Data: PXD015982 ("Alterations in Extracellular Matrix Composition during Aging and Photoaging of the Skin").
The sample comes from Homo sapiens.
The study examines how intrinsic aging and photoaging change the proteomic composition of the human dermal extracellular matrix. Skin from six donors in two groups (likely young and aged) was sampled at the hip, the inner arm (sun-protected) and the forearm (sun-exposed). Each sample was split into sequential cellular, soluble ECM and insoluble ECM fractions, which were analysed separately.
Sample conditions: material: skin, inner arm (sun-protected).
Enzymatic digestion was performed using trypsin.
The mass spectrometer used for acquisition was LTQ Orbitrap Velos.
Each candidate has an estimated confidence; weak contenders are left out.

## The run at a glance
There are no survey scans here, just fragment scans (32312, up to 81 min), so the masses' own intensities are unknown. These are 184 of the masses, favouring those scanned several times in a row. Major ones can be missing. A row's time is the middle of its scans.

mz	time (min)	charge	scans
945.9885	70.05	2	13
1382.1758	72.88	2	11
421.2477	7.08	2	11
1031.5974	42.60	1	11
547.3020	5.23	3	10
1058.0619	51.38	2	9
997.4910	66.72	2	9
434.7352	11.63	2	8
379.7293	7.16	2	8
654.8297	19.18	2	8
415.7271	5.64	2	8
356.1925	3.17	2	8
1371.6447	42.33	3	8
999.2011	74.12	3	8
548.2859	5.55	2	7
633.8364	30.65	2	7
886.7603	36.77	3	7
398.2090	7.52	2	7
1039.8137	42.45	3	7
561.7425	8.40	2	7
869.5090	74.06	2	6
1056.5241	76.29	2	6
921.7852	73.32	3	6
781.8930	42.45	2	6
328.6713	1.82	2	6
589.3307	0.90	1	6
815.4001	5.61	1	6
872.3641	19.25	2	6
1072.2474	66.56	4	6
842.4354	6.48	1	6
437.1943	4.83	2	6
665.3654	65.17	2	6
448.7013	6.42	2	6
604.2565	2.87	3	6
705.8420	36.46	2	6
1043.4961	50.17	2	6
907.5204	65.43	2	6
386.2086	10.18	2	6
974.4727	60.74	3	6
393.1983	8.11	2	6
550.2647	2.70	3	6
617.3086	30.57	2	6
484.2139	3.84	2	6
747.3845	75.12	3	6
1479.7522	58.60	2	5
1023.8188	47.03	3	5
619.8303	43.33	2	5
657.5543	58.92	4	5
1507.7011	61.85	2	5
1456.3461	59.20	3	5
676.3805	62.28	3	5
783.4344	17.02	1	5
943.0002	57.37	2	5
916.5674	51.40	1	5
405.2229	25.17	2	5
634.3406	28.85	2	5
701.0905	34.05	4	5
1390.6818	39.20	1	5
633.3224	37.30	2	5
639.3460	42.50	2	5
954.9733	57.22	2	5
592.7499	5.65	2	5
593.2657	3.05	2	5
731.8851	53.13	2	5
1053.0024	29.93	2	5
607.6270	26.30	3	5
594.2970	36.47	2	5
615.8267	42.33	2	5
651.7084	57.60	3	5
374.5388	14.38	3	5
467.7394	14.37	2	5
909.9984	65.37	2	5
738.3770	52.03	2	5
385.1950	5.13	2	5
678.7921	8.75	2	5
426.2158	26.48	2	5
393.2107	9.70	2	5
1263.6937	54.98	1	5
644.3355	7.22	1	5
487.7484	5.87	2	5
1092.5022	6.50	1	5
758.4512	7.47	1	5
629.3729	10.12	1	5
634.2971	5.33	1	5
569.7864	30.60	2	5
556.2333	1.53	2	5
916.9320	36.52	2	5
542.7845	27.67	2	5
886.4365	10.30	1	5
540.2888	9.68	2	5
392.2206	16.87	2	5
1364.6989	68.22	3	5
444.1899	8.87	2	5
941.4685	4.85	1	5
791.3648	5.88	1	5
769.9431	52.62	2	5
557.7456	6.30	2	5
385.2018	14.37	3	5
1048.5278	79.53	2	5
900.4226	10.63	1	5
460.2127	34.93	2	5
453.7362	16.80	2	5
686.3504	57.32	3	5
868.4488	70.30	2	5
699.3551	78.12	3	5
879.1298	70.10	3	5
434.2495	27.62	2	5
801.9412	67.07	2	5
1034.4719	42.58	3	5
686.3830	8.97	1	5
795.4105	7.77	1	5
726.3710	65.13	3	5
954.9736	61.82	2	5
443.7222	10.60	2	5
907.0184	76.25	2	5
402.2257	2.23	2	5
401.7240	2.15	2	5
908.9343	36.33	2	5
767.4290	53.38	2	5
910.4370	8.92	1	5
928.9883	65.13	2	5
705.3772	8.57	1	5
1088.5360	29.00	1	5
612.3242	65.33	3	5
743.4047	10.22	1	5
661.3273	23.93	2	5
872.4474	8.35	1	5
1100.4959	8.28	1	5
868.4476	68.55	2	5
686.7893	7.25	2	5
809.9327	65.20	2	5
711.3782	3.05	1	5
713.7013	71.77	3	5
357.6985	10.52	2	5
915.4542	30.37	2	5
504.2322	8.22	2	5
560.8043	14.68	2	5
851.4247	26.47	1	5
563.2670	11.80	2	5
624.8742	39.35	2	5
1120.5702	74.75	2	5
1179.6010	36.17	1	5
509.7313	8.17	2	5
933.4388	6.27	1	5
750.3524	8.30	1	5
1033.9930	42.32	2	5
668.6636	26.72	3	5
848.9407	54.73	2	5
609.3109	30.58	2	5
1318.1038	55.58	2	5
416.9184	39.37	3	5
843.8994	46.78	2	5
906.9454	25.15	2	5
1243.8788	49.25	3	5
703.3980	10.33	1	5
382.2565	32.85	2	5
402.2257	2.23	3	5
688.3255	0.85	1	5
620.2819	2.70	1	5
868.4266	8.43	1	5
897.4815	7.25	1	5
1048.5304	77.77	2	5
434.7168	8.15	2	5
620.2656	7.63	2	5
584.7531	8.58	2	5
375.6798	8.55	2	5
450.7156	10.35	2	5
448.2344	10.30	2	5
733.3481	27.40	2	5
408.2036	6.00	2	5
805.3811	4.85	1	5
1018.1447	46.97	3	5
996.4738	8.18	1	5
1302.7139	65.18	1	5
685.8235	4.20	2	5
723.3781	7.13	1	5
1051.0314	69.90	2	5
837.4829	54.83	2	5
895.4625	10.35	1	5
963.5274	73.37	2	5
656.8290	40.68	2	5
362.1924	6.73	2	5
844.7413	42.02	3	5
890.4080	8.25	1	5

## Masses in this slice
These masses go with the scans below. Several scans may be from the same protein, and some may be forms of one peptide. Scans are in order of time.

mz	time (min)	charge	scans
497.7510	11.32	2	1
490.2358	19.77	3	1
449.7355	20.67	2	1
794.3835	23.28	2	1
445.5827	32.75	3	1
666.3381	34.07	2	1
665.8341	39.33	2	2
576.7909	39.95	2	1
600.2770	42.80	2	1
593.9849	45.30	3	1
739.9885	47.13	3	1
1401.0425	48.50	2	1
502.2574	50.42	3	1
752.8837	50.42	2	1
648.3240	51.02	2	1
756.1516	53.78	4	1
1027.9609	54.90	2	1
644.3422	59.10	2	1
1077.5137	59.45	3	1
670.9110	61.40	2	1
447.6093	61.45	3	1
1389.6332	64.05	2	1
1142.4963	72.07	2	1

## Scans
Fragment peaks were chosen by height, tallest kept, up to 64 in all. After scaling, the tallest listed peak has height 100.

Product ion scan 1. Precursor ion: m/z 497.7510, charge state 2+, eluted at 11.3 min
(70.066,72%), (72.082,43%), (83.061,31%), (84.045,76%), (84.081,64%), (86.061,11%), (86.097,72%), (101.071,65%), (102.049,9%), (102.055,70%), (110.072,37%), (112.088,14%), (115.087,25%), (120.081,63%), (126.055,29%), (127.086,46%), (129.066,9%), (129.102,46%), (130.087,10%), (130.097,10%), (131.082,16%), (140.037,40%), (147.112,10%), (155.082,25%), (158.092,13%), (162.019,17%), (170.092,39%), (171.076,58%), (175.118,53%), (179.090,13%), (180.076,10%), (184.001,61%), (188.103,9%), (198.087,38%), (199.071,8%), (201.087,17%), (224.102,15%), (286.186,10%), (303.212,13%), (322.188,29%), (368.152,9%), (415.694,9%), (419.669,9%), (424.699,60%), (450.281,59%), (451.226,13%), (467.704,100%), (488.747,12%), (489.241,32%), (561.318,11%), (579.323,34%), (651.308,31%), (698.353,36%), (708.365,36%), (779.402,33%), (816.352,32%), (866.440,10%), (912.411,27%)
Marked peaks: 147.112 -> y1, 303.212 -> y2, 450.281 -> y3, 579.323 -> y4, 708.365 -> y5, 779.402 -> y6, 866.440 -> y7, 424.699 -> b7^2, 129.102 -> y1-H2O, 130.087 -> y1-NH3, 286.186 -> y2-NH3, 561.318 -> y4-H2O, 198.087 -> b2-H2O, 199.071 -> b2-NH3, 415.694 -> b7-H2O^2, 101.071 -> a1, 188.103 -> a2, 488.747 -> precursor-H2O^2, 489.241 -> precursor-NH3^2, 84.045 -> imm(E-H2O), 84.081 -> imm(K-NH3), 102.055 -> imm(E), 112.088 -> imm(R-NH3), 120.081 -> imm(F)
Plausible peptides:
1. QSAEEFRK - 99%

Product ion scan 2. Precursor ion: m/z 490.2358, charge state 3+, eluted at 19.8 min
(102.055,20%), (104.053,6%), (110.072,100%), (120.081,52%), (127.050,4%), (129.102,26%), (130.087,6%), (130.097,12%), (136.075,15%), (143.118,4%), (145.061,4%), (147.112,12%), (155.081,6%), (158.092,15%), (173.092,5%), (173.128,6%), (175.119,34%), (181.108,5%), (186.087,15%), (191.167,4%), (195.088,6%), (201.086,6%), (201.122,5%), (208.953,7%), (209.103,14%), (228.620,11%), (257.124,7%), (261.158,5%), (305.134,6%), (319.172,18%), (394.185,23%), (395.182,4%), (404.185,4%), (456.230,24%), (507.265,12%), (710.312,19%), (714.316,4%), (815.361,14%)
Marked peaks: 175.119 -> y1, 319.172 -> y3, 456.230 -> y4, 228.620 -> y4^2, 714.316 -> y6, 815.361 -> y7, 209.103 -> b2, 394.185 -> b4, 507.265 -> b5, 158.092 -> y1-NH3, 305.134 -> b3-H2O, 181.108 -> a2, 127.050 -> int. GS-H2O, 145.061 -> int. GS, 186.087 -> int. AN, 195.088 -> int. HG, 257.124 -> int. ANA, 261.158 -> int. LF, 102.055 -> imm(E), 110.072 -> imm(H), 120.081 -> imm(F)
Plausible peptides:
1. HANALFTEEHGSR - 99%

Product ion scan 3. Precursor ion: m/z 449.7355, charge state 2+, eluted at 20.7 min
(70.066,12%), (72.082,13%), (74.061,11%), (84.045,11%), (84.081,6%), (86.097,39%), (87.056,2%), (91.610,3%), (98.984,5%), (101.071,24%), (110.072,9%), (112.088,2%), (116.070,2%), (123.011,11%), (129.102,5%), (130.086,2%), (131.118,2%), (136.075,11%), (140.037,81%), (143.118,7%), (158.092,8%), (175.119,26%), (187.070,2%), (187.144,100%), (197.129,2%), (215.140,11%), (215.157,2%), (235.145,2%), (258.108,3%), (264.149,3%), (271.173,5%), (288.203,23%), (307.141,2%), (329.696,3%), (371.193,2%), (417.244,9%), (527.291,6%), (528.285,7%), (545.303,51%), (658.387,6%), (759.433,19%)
Marked peaks: 175.119 -> y1, 288.203 -> y2, 417.244 -> y3, 545.303 -> y4, 658.387 -> y5, 329.696 -> y5^2, 158.092 -> y1-NH3, 271.173 -> y2-NH3, 527.291 -> y4-H2O, 264.149 -> y4-H2O^2, 84.045 -> a1, 371.193 -> int. ELQ, 86.097 -> imm(L/I), 101.071 -> imm(Q), 112.088 -> imm(R-NH3)
Plausible peptides:
1. [Gln->pyro-Glu]-QELQELR - 45%
2. [Gln->pyro-Glu]-QELQEIR - 45%

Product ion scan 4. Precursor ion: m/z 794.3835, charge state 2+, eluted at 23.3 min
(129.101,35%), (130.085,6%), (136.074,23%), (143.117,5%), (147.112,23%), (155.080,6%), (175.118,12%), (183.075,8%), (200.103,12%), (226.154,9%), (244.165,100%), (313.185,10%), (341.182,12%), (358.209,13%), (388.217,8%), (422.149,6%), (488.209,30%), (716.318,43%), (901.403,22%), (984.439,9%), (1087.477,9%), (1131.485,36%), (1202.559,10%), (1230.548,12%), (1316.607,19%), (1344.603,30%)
Marked peaks: 147.112 -> y1, 244.165 -> y2, 358.209 -> y3, 488.209 -> b4, 716.318 -> b6, 901.403 -> b8, 1131.485 -> b10, 1230.548 -> b11, 1344.603 -> b12, 129.101 -> y1-H2O, 130.085 -> y1-NH3, 226.154 -> y2-H2O, 341.182 -> y3-NH3, 984.439 -> b9-H2O, 1202.559 -> a11, 1316.607 -> a12
Plausible peptides:
1. RSEDLDNATEVNPK - 98%

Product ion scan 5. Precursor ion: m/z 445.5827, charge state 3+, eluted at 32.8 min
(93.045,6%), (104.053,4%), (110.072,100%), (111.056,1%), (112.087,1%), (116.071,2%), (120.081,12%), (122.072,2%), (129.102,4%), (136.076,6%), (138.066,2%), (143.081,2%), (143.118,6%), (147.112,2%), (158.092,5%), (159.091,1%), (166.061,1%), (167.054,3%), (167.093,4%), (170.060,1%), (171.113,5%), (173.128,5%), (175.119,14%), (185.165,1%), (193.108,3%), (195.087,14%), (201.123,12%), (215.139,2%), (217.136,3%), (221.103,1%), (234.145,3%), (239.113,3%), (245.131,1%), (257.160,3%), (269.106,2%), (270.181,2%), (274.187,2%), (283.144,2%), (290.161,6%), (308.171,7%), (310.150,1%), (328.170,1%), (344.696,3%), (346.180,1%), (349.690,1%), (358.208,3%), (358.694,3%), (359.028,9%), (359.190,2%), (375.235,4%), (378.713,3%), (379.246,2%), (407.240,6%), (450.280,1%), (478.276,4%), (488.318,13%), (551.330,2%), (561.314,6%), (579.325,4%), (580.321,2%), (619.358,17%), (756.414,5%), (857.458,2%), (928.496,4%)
Marked peaks: 175.119 -> y1, 274.187 -> y2, 375.235 -> y3, 488.318 -> y4, 619.358 -> y5, 756.414 -> y6, 378.713 -> y6^2, 857.458 -> y7, 928.496 -> y8, 195.087 -> b2, 308.171 -> b3, 407.240 -> b4, 478.276 -> b5, 579.325 -> b6, 358.694 -> b7^2, 158.092 -> y1-NH3, 257.160 -> y2-NH3, 358.208 -> y3-NH3, 561.314 -> b6-H2O, 349.690 -> b7-H2O^2, 167.093 -> a2, 379.246 -> a4, 450.280 -> a5, 551.330 -> a6, 143.118 -> int. GL-CO, 171.113 -> int. GL, 173.128 -> int. TV-CO, 201.123 -> int. TV, 215.139 -> int. LT, 217.136 -> int. ML-CO, 221.103 -> int. TH-H2O, 239.113 -> int. TH, 245.131 -> int. ML, 269.106 -> int. HM, 270.181 -> int. GLV, 310.150 -> int. ATH, 328.170 -> int. MLT-H2O, 346.180 -> int. MLT, 104.053 -> imm(M), 110.072 -> imm(H), 112.087 -> imm(R-NH3)
Plausible peptides:
1. HGLVATHMLTVR - 99%

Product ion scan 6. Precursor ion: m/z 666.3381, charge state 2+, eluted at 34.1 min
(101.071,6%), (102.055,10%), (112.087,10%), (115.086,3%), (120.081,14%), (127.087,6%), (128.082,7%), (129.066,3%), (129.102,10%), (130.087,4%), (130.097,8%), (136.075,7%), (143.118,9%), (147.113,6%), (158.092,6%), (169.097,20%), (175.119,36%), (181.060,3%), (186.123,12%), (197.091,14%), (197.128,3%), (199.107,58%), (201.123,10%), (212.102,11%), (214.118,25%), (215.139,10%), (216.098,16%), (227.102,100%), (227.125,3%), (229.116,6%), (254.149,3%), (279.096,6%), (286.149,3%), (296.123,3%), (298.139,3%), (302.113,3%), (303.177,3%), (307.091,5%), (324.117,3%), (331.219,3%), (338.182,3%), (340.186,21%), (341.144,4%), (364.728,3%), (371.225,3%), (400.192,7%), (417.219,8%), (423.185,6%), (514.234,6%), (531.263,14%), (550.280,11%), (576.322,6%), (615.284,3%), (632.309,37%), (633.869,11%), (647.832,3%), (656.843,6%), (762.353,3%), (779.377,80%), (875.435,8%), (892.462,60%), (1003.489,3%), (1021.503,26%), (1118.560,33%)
Marked peaks: 175.119 -> y1, 303.177 -> y2, 417.219 -> y3, 531.263 -> y4, 632.309 -> y5, 779.377 -> y6, 892.462 -> y7, 1021.503 -> y8, 1118.560 -> y9, 214.118 -> b2, 158.092 -> y1-NH3, 286.149 -> y2-NH3, 400.192 -> y3-NH3, 514.234 -> y4-NH3, 615.284 -> y5-NH3, 762.353 -> y6-NH3, 875.435 -> y7-NH3, 1003.489 -> y8-H2O, 197.091 -> b2-NH3, 423.185 -> b4-NH3, 186.123 -> a2, 199.107 -> int. PE-CO, 212.102 -> int. NP, 216.098 -> int. TN, 227.102 -> int. PE, 340.186 -> int. PEI, 341.144 -> int. NPE, 101.071 -> imm(Q), 102.055 -> imm(E), 112.087 -> imm(R-NH3), 120.081 -> imm(F)
Plausible peptides:
1. VNPEIFTNNQR - 99%

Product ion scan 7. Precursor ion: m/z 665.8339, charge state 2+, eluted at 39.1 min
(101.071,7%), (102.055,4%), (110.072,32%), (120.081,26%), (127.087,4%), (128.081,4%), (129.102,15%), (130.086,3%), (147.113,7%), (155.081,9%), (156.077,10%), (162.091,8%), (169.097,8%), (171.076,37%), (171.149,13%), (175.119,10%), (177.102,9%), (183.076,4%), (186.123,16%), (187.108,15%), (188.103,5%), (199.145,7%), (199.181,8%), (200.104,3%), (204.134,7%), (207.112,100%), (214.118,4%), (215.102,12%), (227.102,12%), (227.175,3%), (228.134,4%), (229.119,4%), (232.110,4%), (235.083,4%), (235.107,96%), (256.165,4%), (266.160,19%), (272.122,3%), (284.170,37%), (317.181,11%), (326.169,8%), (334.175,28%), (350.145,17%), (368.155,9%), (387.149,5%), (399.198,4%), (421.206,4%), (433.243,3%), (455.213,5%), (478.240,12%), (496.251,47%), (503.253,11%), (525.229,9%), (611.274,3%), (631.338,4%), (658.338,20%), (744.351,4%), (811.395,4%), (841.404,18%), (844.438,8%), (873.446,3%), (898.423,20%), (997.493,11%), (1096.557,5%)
Marked peaks: 147.113 -> y1, 284.170 -> y2, 399.198 -> y3, 496.251 -> y4, 611.274 -> y5, 811.395 -> y7, 898.423 -> y8, 997.493 -> y9, 1096.557 -> y10, 235.107 -> b2, 334.175 -> b3, 433.243 -> b4, 129.102 -> y1-H2O, 130.086 -> y1-NH3, 266.160 -> y2-H2O, 478.240 -> y4-H2O, 207.112 -> a2, 169.097 -> int. VS-H2O, 171.149 -> int. VV-CO, 187.108 -> int. VS, 199.145 -> int. VV, 229.119 -> int. LD, 326.169 -> int. LDP, 350.145 -> int. PDH, 110.072 -> imm(H), 120.081 -> imm(F)
Plausible peptides:
1. SFVVSSLDPDHK - 99%

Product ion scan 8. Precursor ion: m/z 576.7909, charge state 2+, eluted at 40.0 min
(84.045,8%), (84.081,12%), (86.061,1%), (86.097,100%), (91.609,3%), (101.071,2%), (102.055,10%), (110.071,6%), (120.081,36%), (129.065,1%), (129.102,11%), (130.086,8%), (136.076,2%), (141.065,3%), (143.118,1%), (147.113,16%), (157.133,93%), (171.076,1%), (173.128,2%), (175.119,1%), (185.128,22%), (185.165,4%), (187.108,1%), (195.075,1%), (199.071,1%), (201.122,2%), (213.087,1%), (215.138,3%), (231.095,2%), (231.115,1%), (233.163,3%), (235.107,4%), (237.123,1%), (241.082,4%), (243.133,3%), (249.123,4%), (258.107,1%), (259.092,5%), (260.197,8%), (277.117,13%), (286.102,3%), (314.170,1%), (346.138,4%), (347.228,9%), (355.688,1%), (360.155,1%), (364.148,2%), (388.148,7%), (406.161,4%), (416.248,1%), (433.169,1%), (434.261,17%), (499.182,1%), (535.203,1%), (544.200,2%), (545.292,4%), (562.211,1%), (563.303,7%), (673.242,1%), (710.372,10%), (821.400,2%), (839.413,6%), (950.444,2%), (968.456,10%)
Marked peaks: 147.113 -> y1, 260.197 -> y2, 347.228 -> y3, 434.261 -> y4, 563.303 -> y5, 710.372 -> y6, 355.688 -> y6^2, 839.413 -> y7, 968.456 -> y8, 185.128 -> b2, 314.170 -> b3, 129.102 -> y1-H2O, 130.086 -> y1-NH3, 416.248 -> y4-H2O, 545.292 -> y5-H2O, 821.400 -> y7-H2O, 950.444 -> y8-H2O, 157.133 -> a2, 173.128 -> int. SL-CO, 201.122 -> int. SL, 215.138 -> int. IE-CO, 231.095 -> int. EE-CO, 241.082 -> int. EE-H2O, 243.133 -> int. IE, 249.123 -> int. EF-CO, 259.092 -> int. EE, 277.117 -> int. EF, 346.138 -> int. FES-H2O, 364.148 -> int. FES, 388.148 -> int. EEF-H2O, 406.161 -> int. EEF, 535.203 -> int. EEFE, 84.045 -> imm(E-H2O), 84.081 -> imm(K-NH3), 86.097 -> imm(L/I), 102.055 -> imm(E), 120.081 -> imm(F)
Plausible peptides:
1. AIEEFESSLK - 99%

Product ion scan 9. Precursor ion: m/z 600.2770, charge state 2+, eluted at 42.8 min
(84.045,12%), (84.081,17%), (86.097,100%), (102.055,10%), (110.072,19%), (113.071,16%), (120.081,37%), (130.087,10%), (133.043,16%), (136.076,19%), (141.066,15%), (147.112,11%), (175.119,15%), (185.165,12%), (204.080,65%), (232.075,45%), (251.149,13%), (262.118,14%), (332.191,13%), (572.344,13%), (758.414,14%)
Marked peaks: none
Plausible peptides: no peptide assigned

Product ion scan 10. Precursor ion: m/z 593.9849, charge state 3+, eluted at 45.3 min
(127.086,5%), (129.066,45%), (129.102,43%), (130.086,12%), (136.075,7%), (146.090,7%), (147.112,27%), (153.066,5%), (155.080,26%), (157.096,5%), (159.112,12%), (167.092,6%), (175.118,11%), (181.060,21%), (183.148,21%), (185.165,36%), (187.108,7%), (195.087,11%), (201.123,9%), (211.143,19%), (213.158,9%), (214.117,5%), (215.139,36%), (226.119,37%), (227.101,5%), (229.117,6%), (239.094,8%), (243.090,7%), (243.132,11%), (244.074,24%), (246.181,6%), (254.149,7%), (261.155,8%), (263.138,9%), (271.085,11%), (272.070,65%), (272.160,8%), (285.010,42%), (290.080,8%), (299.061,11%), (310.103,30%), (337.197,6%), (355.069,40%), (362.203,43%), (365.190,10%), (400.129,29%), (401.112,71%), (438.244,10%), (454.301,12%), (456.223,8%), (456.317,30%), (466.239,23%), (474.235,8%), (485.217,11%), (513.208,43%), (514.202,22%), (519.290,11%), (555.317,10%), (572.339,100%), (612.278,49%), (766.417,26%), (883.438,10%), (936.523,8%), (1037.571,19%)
Marked peaks: 147.112 -> y1, 261.155 -> y2, 362.203 -> y3, 572.339 -> y5, 766.417 -> y7, 936.523 -> y9, 1037.571 -> y10, 519.290 -> y10^2, 129.102 -> y1-H2O, 130.086 -> y1-NH3, 555.317 -> y5-NH3, 271.085 -> b2-H2O, 272.070 -> b2-NH3, 400.129 -> b3-H2O, 401.112 -> b3-NH3, 513.208 -> b4-H2O, 612.278 -> b5-H2O, 883.438 -> b8-H2O, 167.092 -> int. GH-CO, 183.148 -> int. PI-CO, 185.165 -> int. LV-CO, 195.087 -> int. GH, 211.143 -> int. PI, 213.158 -> int. LV, 215.139 -> int. IT, 243.132 -> int. EL, 254.149 -> int. ITG-H2O, 272.160 -> int. ITG, 290.080 -> int. C[Carbamidomethyl]E, 365.190 -> int. GIGH
Plausible peptides:
1. QC[Carbamidomethyl]ELVITGIGHPITNK - 90%

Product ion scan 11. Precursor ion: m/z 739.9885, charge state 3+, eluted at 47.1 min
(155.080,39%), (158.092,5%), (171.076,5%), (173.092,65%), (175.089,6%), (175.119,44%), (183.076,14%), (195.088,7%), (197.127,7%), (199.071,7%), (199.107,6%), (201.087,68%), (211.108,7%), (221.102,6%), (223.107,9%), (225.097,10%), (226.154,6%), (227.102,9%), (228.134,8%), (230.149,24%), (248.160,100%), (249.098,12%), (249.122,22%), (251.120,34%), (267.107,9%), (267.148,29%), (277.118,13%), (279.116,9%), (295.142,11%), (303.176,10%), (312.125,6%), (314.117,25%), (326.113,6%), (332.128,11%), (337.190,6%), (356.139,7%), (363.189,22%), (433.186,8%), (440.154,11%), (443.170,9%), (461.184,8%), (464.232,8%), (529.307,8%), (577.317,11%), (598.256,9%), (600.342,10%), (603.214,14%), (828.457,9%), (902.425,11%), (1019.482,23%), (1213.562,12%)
Marked peaks: 248.160 -> y2, 363.189 -> y3, 464.232 -> y4, 577.317 -> y5, 1019.482 -> y9, 1213.562 -> y11, 201.087 -> b2, 332.128 -> b3, 230.149 -> y2-H2O, 183.076 -> b2-H2O, 314.117 -> b3-H2O, 461.184 -> b4-H2O, 173.092 -> a2, 195.088 -> int. GH, 225.097 -> int. HS, 249.122 -> int. FE-CO, 251.120 -> int. MF-CO, 267.148 -> int. FF-CO, 277.118 -> int. FE, 279.116 -> int. MF, 295.142 -> int. FF, 356.139 -> int. SHM, 443.170 -> int. SSHM
Plausible peptides:
1. EAMFFESYGHSSHMLTDTK - 90%

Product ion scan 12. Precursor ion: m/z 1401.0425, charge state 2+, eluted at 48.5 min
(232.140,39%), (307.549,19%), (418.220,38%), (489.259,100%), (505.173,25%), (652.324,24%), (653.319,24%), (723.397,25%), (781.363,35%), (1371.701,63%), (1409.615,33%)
Marked peaks: 232.140 -> y2, 418.220 -> y3, 489.259 -> y4, 652.324 -> y5, 781.363 -> y6, 505.173 -> b4
Plausible peptides:
1. C[Carbamidomethyl]SQEGGGSGSYEEGC[Carbamidomethyl]QSLM[Oxidation]EYAWGR - 90%

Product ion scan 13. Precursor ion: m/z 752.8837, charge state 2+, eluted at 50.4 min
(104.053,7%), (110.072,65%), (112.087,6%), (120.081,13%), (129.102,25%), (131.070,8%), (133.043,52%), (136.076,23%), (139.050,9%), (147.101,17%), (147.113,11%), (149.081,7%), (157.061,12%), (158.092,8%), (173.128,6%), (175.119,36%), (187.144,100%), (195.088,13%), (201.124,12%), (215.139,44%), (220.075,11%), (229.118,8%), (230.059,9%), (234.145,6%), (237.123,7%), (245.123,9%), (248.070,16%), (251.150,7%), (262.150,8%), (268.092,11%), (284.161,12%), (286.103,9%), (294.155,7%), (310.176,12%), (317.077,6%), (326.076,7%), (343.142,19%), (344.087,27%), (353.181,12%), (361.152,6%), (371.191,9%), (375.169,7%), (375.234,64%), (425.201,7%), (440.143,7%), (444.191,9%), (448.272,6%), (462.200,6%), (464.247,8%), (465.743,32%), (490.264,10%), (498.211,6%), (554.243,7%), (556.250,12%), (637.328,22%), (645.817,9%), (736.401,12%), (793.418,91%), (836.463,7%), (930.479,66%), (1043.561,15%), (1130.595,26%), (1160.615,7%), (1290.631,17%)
Marked peaks: 175.119 -> y1, 262.150 -> y2, 375.234 -> y3, 490.264 -> y4, 637.328 -> y5, 736.401 -> y6, 793.418 -> y7, 930.479 -> y8, 465.743 -> y8^2, 1043.561 -> y9, 1130.595 -> y10, 1290.631 -> y11, 645.817 -> y11^2, 215.139 -> b2, 375.169 -> b3, 462.200 -> b4, 158.092 -> y1-NH3, 245.123 -> y2-NH3, 444.191 -> b4-H2O, 187.144 -> a2, 173.128 -> int. SL-CO, 195.088 -> int. HG, 201.124 -> int. SL, 220.075 -> int. C[Carbamidomethyl]S-CO, 229.118 -> int. DL, 230.059 -> int. C[Carbamidomethyl]S-H2O, 248.070 -> int. C[Carbamidomethyl]S, 251.150 -> int. LH, 294.155 -> int. HGV, 343.142 -> int. LC[Carbamidomethyl]S-H2O, 361.152 -> int. LC[Carbamidomethyl]S, 498.211 -> int. C[Carbamidomethyl]SLH, 110.072 -> imm(H), 112.087 -> imm(R-NH3), 120.081 -> imm(F), 133.043 -> imm(C(cam))
Plausible peptides:
1. TLC[Carbamidomethyl]SLHGVFDLSR - 99%

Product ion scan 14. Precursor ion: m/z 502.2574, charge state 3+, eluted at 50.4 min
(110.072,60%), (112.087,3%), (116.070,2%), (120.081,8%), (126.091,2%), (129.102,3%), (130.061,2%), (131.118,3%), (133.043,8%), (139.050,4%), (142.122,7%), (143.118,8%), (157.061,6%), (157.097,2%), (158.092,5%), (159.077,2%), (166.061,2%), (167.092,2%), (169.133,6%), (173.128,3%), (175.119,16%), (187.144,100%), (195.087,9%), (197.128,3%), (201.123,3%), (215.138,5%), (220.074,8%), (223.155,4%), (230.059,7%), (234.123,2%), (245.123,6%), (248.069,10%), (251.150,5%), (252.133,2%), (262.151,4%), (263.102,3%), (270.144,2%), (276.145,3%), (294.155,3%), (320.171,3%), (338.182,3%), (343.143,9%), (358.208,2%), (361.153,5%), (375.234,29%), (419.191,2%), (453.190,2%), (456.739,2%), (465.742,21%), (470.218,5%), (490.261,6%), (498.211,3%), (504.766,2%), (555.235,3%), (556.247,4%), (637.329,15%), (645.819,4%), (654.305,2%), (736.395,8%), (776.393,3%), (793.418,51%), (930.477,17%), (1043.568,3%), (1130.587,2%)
The same neutral mass as scan 13, at another charge and at about the same time. Shared peaks include that scan's y5, y6, y7, y8, y8^2, y9, y10 and y11^2.
Marked peaks: 175.119 -> y1, 262.151 -> y2, 375.234 -> y3, 490.261 -> y4, 637.329 -> y5, 736.395 -> y6, 793.418 -> y7, 930.477 -> y8, 465.742 -> y8^2, 1043.568 -> y9, 1130.587 -> y10, 645.819 -> y11^2, 215.138 -> b2, 158.092 -> y1-NH3, 245.123 -> y2-NH3, 358.208 -> y3-NH3, 776.393 -> y7-NH3, 456.739 -> y8-H2O^2, 197.128 -> b2-H2O, 187.144 -> a2, 129.102 -> int. GV-CO, 157.097 -> int. GV, 167.092 -> int. HG-CO, 173.128 -> int. SL-CO, 195.087 -> int. HG, 201.123 -> int. SL, 220.074 -> int. C[Carbamidomethyl]S-CO, 223.155 -> int. LH-CO, 230.059 -> int. C[Carbamidomethyl]S-H2O, 248.069 -> int. C[Carbamidomethyl]S, 251.150 -> int. LH, 263.102 -> int. FD, 294.155 -> int. HGV, 320.171 -> int. SLH-H2O, 338.182 -> int. SLH, 343.143 -> int. LC[Carbamidomethyl]S-H2O, 361.153 -> int. LC[Carbamidomethyl]S, 419.191 -> int. GVFD, 498.211 -> int. C[Carbamidomethyl]SLH, 110.072 -> imm(H), 112.087 -> imm(R-NH3), 120.081 -> imm(F), 133.043 -> imm(C(cam))
Plausible peptides:
1. TLC[Carbamidomethyl]SLHGVFDLSR - 99%

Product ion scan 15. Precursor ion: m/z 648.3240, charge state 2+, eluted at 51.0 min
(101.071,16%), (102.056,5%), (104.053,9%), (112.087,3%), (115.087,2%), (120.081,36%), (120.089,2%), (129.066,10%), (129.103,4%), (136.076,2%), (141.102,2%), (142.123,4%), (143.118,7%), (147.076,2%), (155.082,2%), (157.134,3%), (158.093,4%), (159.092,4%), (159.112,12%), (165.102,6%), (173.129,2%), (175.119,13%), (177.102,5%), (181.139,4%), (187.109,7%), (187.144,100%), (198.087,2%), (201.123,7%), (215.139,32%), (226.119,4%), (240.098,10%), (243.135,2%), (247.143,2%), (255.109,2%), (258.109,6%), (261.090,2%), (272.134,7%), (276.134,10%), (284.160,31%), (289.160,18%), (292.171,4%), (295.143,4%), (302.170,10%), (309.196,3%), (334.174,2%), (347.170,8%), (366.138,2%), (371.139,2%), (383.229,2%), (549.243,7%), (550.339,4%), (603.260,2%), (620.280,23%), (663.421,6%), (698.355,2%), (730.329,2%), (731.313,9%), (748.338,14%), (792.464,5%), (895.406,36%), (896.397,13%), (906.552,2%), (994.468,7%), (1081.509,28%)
Marked peaks: 175.119 -> y1, 289.160 -> y2, 549.243 -> y4, 620.280 -> y5, 748.338 -> y6, 895.406 -> y7, 994.468 -> y8, 1081.509 -> y9, 215.139 -> b2, 302.170 -> b3, 158.093 -> y1-NH3, 272.134 -> y2-NH3, 730.329 -> y6-H2O, 731.313 -> y6-NH3, 284.160 -> b3-H2O, 383.229 -> b4-H2O, 187.144 -> a2, 159.112 -> int. SV-CO, 173.129 -> int. LS-CO, 187.109 -> int. SV, 201.123 -> int. LS, 247.143 -> int. VF, 261.090 -> int. ME, 276.134 -> int. FQ, 334.174 -> int. SVF, 347.170 -> int. FQA, 101.071 -> imm(Q), 102.056 -> imm(E), 104.053 -> imm(M), 112.087 -> imm(R-NH3), 120.081 -> imm(F)
Plausible peptides:
1. TLSVFQAMENR - 99%

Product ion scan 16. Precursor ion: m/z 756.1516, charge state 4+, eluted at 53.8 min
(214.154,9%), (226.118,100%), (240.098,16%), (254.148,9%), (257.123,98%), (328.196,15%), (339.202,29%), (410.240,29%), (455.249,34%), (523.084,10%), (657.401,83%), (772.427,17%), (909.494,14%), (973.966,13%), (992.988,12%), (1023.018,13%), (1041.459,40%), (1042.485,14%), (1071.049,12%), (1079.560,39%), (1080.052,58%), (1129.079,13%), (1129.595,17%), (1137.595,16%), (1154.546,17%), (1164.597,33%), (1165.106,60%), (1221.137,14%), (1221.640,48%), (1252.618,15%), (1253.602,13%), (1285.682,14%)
Marked peaks: 657.401 -> y6, 772.427 -> y7, 909.494 -> y8, 455.249 -> y8^2, 1137.595 -> y10, 1252.618 -> y11, 1023.018 -> y18^2, 1079.560 -> y19^2, 1129.079 -> y20^2, 1164.597 -> y21^2, 1221.137 -> y22^2, 257.123 -> b3, 1071.049 -> y19-NH3^2, 240.098 -> b3-NH3, 226.118 -> int. PQ, 254.148 -> int. GVP, 339.202 -> int. PQI, 410.240 -> int. PQIA, 1165.106 -> y21^2+i
Plausible peptides:
1. AQGVPQIAVLVTHRPSDDEVHDAALNLR - 90%

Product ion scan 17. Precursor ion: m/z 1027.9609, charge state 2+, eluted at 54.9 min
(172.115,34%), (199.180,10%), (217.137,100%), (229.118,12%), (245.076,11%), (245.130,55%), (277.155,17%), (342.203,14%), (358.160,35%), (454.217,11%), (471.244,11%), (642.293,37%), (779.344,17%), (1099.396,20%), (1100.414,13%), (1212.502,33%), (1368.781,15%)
Marked peaks: 454.217 -> y3, 642.293 -> y5, 779.344 -> y6, 1099.396 -> y8, 1212.502 -> y9, 245.130 -> b2, 277.155 -> y2-NH3, 217.137 -> a2, 229.118 -> int. LD, 245.076 -> int. DE, 342.203 -> int. ILD, 358.160 -> int. LDE, 471.244 -> int. ILDE
Plausible peptides:
1. MILDELQIC[Carbamidomethyl]C[Carbamidomethyl]HSTC[Carbamidomethyl]FK - 90%

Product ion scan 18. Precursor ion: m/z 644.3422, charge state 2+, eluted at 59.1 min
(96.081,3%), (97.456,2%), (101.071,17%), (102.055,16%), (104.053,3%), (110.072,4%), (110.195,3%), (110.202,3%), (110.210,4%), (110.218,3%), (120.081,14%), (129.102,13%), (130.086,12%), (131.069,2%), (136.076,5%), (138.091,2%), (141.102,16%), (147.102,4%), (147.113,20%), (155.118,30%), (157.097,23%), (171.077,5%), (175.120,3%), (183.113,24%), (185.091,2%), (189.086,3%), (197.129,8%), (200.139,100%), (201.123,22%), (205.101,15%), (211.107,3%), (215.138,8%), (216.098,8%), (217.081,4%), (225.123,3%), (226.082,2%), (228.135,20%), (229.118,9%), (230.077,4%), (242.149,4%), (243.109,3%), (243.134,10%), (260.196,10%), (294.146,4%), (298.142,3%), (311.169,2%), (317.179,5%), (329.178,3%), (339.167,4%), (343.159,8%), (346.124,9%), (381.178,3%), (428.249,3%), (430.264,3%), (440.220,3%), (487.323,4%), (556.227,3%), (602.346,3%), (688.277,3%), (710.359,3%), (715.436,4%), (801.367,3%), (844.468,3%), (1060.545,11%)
Marked peaks: 147.113 -> y1, 260.196 -> y2, 487.323 -> y4, 602.346 -> y5, 715.436 -> y6, 844.468 -> y7, 1060.545 -> y9, 228.135 -> b2, 801.367 -> b7, 129.102 -> y1-H2O, 130.086 -> y1-NH3, 211.107 -> b2-NH3, 298.142 -> b3-NH3, 556.227 -> b5-NH3, 200.139 -> a2, 343.159 -> int. LDN, 346.124 -> int. SEE, 102.055 -> imm(E)
Plausible peptides:
1. NISEELDNLIK - 99%

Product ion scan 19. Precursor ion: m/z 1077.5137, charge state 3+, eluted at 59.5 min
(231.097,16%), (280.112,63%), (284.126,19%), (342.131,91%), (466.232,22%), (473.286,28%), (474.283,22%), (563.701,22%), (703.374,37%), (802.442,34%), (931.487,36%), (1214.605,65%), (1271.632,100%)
Marked peaks: 473.286 -> y4, 703.374 -> y6, 802.442 -> y7, 931.487 -> y8, 1214.605 -> y11, 1271.632 -> y12, 280.112 -> a2, 231.097 -> int. TE, 284.126 -> int. EGP, 342.131 -> int. PED
Plausible peptides:
1. C[Carbamidomethyl]FPEDIAQQNLIVSNTEGPGEEVTEANIR - 60%

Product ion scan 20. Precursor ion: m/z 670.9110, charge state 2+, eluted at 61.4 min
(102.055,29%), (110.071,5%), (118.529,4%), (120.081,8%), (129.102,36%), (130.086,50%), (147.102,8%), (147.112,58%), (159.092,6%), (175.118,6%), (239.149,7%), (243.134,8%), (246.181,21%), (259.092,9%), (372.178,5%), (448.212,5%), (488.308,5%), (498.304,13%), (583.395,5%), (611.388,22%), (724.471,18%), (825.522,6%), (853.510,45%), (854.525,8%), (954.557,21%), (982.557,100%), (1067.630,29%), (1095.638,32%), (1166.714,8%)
Marked peaks: 147.112 -> y1, 246.181 -> y2, 488.308 -> y4, 498.304 -> b4, 611.388 -> b5, 724.471 -> b6, 853.510 -> b7, 982.557 -> b8, 1095.638 -> b9, 129.102 -> y1-H2O, 130.086 -> y1-NH3, 954.557 -> y8-H2O, 1067.630 -> y9-H2O, 239.149 -> b2-NH3, 583.395 -> a5, 825.522 -> a7, 243.134 -> int. LE, 259.092 -> int. EE, 372.178 -> int. LEE, 102.055 -> imm(E)
Plausible peptides:
1. VRLEILEELVK - 99%

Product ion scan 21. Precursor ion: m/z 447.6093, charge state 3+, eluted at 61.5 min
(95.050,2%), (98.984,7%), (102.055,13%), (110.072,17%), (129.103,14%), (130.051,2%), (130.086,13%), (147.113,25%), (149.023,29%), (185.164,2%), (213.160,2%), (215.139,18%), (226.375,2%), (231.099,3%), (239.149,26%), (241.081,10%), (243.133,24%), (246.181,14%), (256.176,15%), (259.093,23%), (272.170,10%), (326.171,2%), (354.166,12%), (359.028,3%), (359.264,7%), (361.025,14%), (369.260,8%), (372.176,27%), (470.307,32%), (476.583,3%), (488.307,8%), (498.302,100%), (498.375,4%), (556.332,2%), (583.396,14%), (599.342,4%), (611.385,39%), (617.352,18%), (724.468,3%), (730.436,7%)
Same neutral mass as scan 20, at another charge and at about the same time. Recurring here: that scan's b4, b5, b6, y1, y2 and y4.
Marked peaks: 147.113 -> y1, 246.181 -> y2, 359.264 -> y3, 488.307 -> y4, 617.352 -> y5, 730.436 -> y6, 256.176 -> b2, 369.260 -> b3, 498.302 -> b4, 611.385 -> b5, 724.468 -> b6, 129.103 -> y1-H2O, 130.086 -> y1-NH3, 599.342 -> y5-H2O, 239.149 -> b2-NH3, 470.307 -> a4, 583.396 -> a5, 185.164 -> int. LV-CO, 213.160 -> int. LV, 215.139 -> int. LE-CO, 231.099 -> int. EE-CO, 241.081 -> int. EE-H2O, 243.133 -> int. LE, 259.093 -> int. EE, 354.166 -> int. LEE-H2O, 372.176 -> int. LEE, 102.055 -> imm(E)
Plausible peptides:
1. VRLEILEELVK - 99%

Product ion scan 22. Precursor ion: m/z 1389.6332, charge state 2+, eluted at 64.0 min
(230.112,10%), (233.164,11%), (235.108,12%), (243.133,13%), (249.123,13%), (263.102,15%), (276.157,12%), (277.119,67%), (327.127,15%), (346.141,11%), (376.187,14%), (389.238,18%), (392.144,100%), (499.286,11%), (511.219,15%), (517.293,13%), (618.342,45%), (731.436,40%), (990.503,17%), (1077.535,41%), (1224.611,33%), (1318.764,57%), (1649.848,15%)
Marked peaks: 276.157 -> y2, 389.238 -> y3, 517.293 -> y4, 618.342 -> y5, 731.436 -> y6, 990.503 -> y9, 1077.535 -> y10, 1224.611 -> y11, 277.119 -> b2, 392.144 -> b3, 499.286 -> y4-H2O, 249.123 -> a2, 230.112 -> int. TQ, 235.108 -> int. FS, 243.133 -> int. LE, 263.102 -> int. DF, 376.187 -> int. DFL
Plausible peptides:
1. FEDFLEDSQESQVFSGSDITQLEK - 90%

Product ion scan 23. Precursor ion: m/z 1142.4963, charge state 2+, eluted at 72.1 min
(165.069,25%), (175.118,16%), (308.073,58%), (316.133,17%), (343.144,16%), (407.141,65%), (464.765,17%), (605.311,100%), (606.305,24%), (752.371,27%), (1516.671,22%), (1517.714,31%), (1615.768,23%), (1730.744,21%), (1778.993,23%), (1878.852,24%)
Marked peaks: 175.118 -> y1, 605.311 -> y5, 752.371 -> y6, 1516.671 -> y12, 1615.768 -> y13, 308.073 -> b2, 407.141 -> b3, 343.144 -> b3-CH4SO
Plausible peptides:
1. M[Oxidation]C[Carbamidomethyl]VFDVESQC[Carbamidomethyl]FLFPFGER - 90%

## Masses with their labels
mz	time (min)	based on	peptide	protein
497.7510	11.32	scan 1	QSAEEFRK	DST
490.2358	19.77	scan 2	HANALFTEEHGSR	COL6A5
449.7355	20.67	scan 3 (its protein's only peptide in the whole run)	[Gln->pyro-Glu]-QELQELR (I or L uncertain)	LZTS1 (or a close relative) (rests on one peptide)
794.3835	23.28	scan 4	RSEDLDNATEVNPK	SCEL
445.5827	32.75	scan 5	HGLVATHMLTVR	DSC1
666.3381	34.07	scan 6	VNPEIFTNNQR	SCEL
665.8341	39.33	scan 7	SFVVSSLDPDHK	TNXB
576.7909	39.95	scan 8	AIEEFESSLK	DST (or a close relative)
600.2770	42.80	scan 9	unknown	-
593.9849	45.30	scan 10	QC[Carbamidomethyl]ELVITGIGHPITNK	DST
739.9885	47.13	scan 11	EAMFFESYGHSSHMLTDTK	DST
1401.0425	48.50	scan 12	C[Carbamidomethyl]SQEGGGSGSYEEGC[Carbamidomethyl]QSLM[Oxidation]EYAWGR	PERP
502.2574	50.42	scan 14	TLC[Carbamidomethyl]SLHGVFDLSR	TNXB
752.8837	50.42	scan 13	TLC[Carbamidomethyl]SLHGVFDLSR	TNXB
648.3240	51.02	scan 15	TLSVFQAMENR	DST
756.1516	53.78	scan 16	AQGVPQIAVLVTHRPSDDEVHDAALNLR	COL6A5
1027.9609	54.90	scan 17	MILDELQIC[Carbamidomethyl]C[Carbamidomethyl]HSTC[Carbamidomethyl]FK	SCEL
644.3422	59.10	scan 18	NISEELDNLIK	a variant or close relative of SCEL
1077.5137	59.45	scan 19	C[Carbamidomethyl]FPEDIAQQNLIVSNTEGPGEEVTEANIR (uncertain)	DSC1, if the peptide is right
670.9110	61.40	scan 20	VRLEILEELVK	TNXB
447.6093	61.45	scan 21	VRLEILEELVK	TNXB
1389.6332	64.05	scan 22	FEDFLEDSQESQVFSGSDITQLEK	DST (or a close relative)
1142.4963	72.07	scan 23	M[Oxidation]C[Carbamidomethyl]VFDVESQC[Carbamidomethyl]FLFPFGER	DST

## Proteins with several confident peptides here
- Scans 1, 8, 10, 11, 15, 22 and 23: 7 peptides of Isoform 3 of Dystonin (DST, Q03001-3). These scans cover residues 321-330, 690-713, 1749-1756, 2224-2234, 2309-2326, 2378-2396 and 2519-2534 of its 2649 residues. 2 of the peptides could also come from a close relative.
- Scans 2 and 16: 2 peptides of Collagen alpha-5(VI) chain (COL6A5, A8TX70). These scans cover residues 335-362 and 899-911 of its 2615 residues.
- Scans 4, 6, 17 and 18: 4 peptides of Sciellin (SCEL, O95171) or of its close relatives.
- Scans 7, 13, 14, 20 and 21: 3 peptides of Tenascin-X (TNXB, P22105). These scans cover residues 105-115, 141-153 and 1211-1222 of its 4244 residues.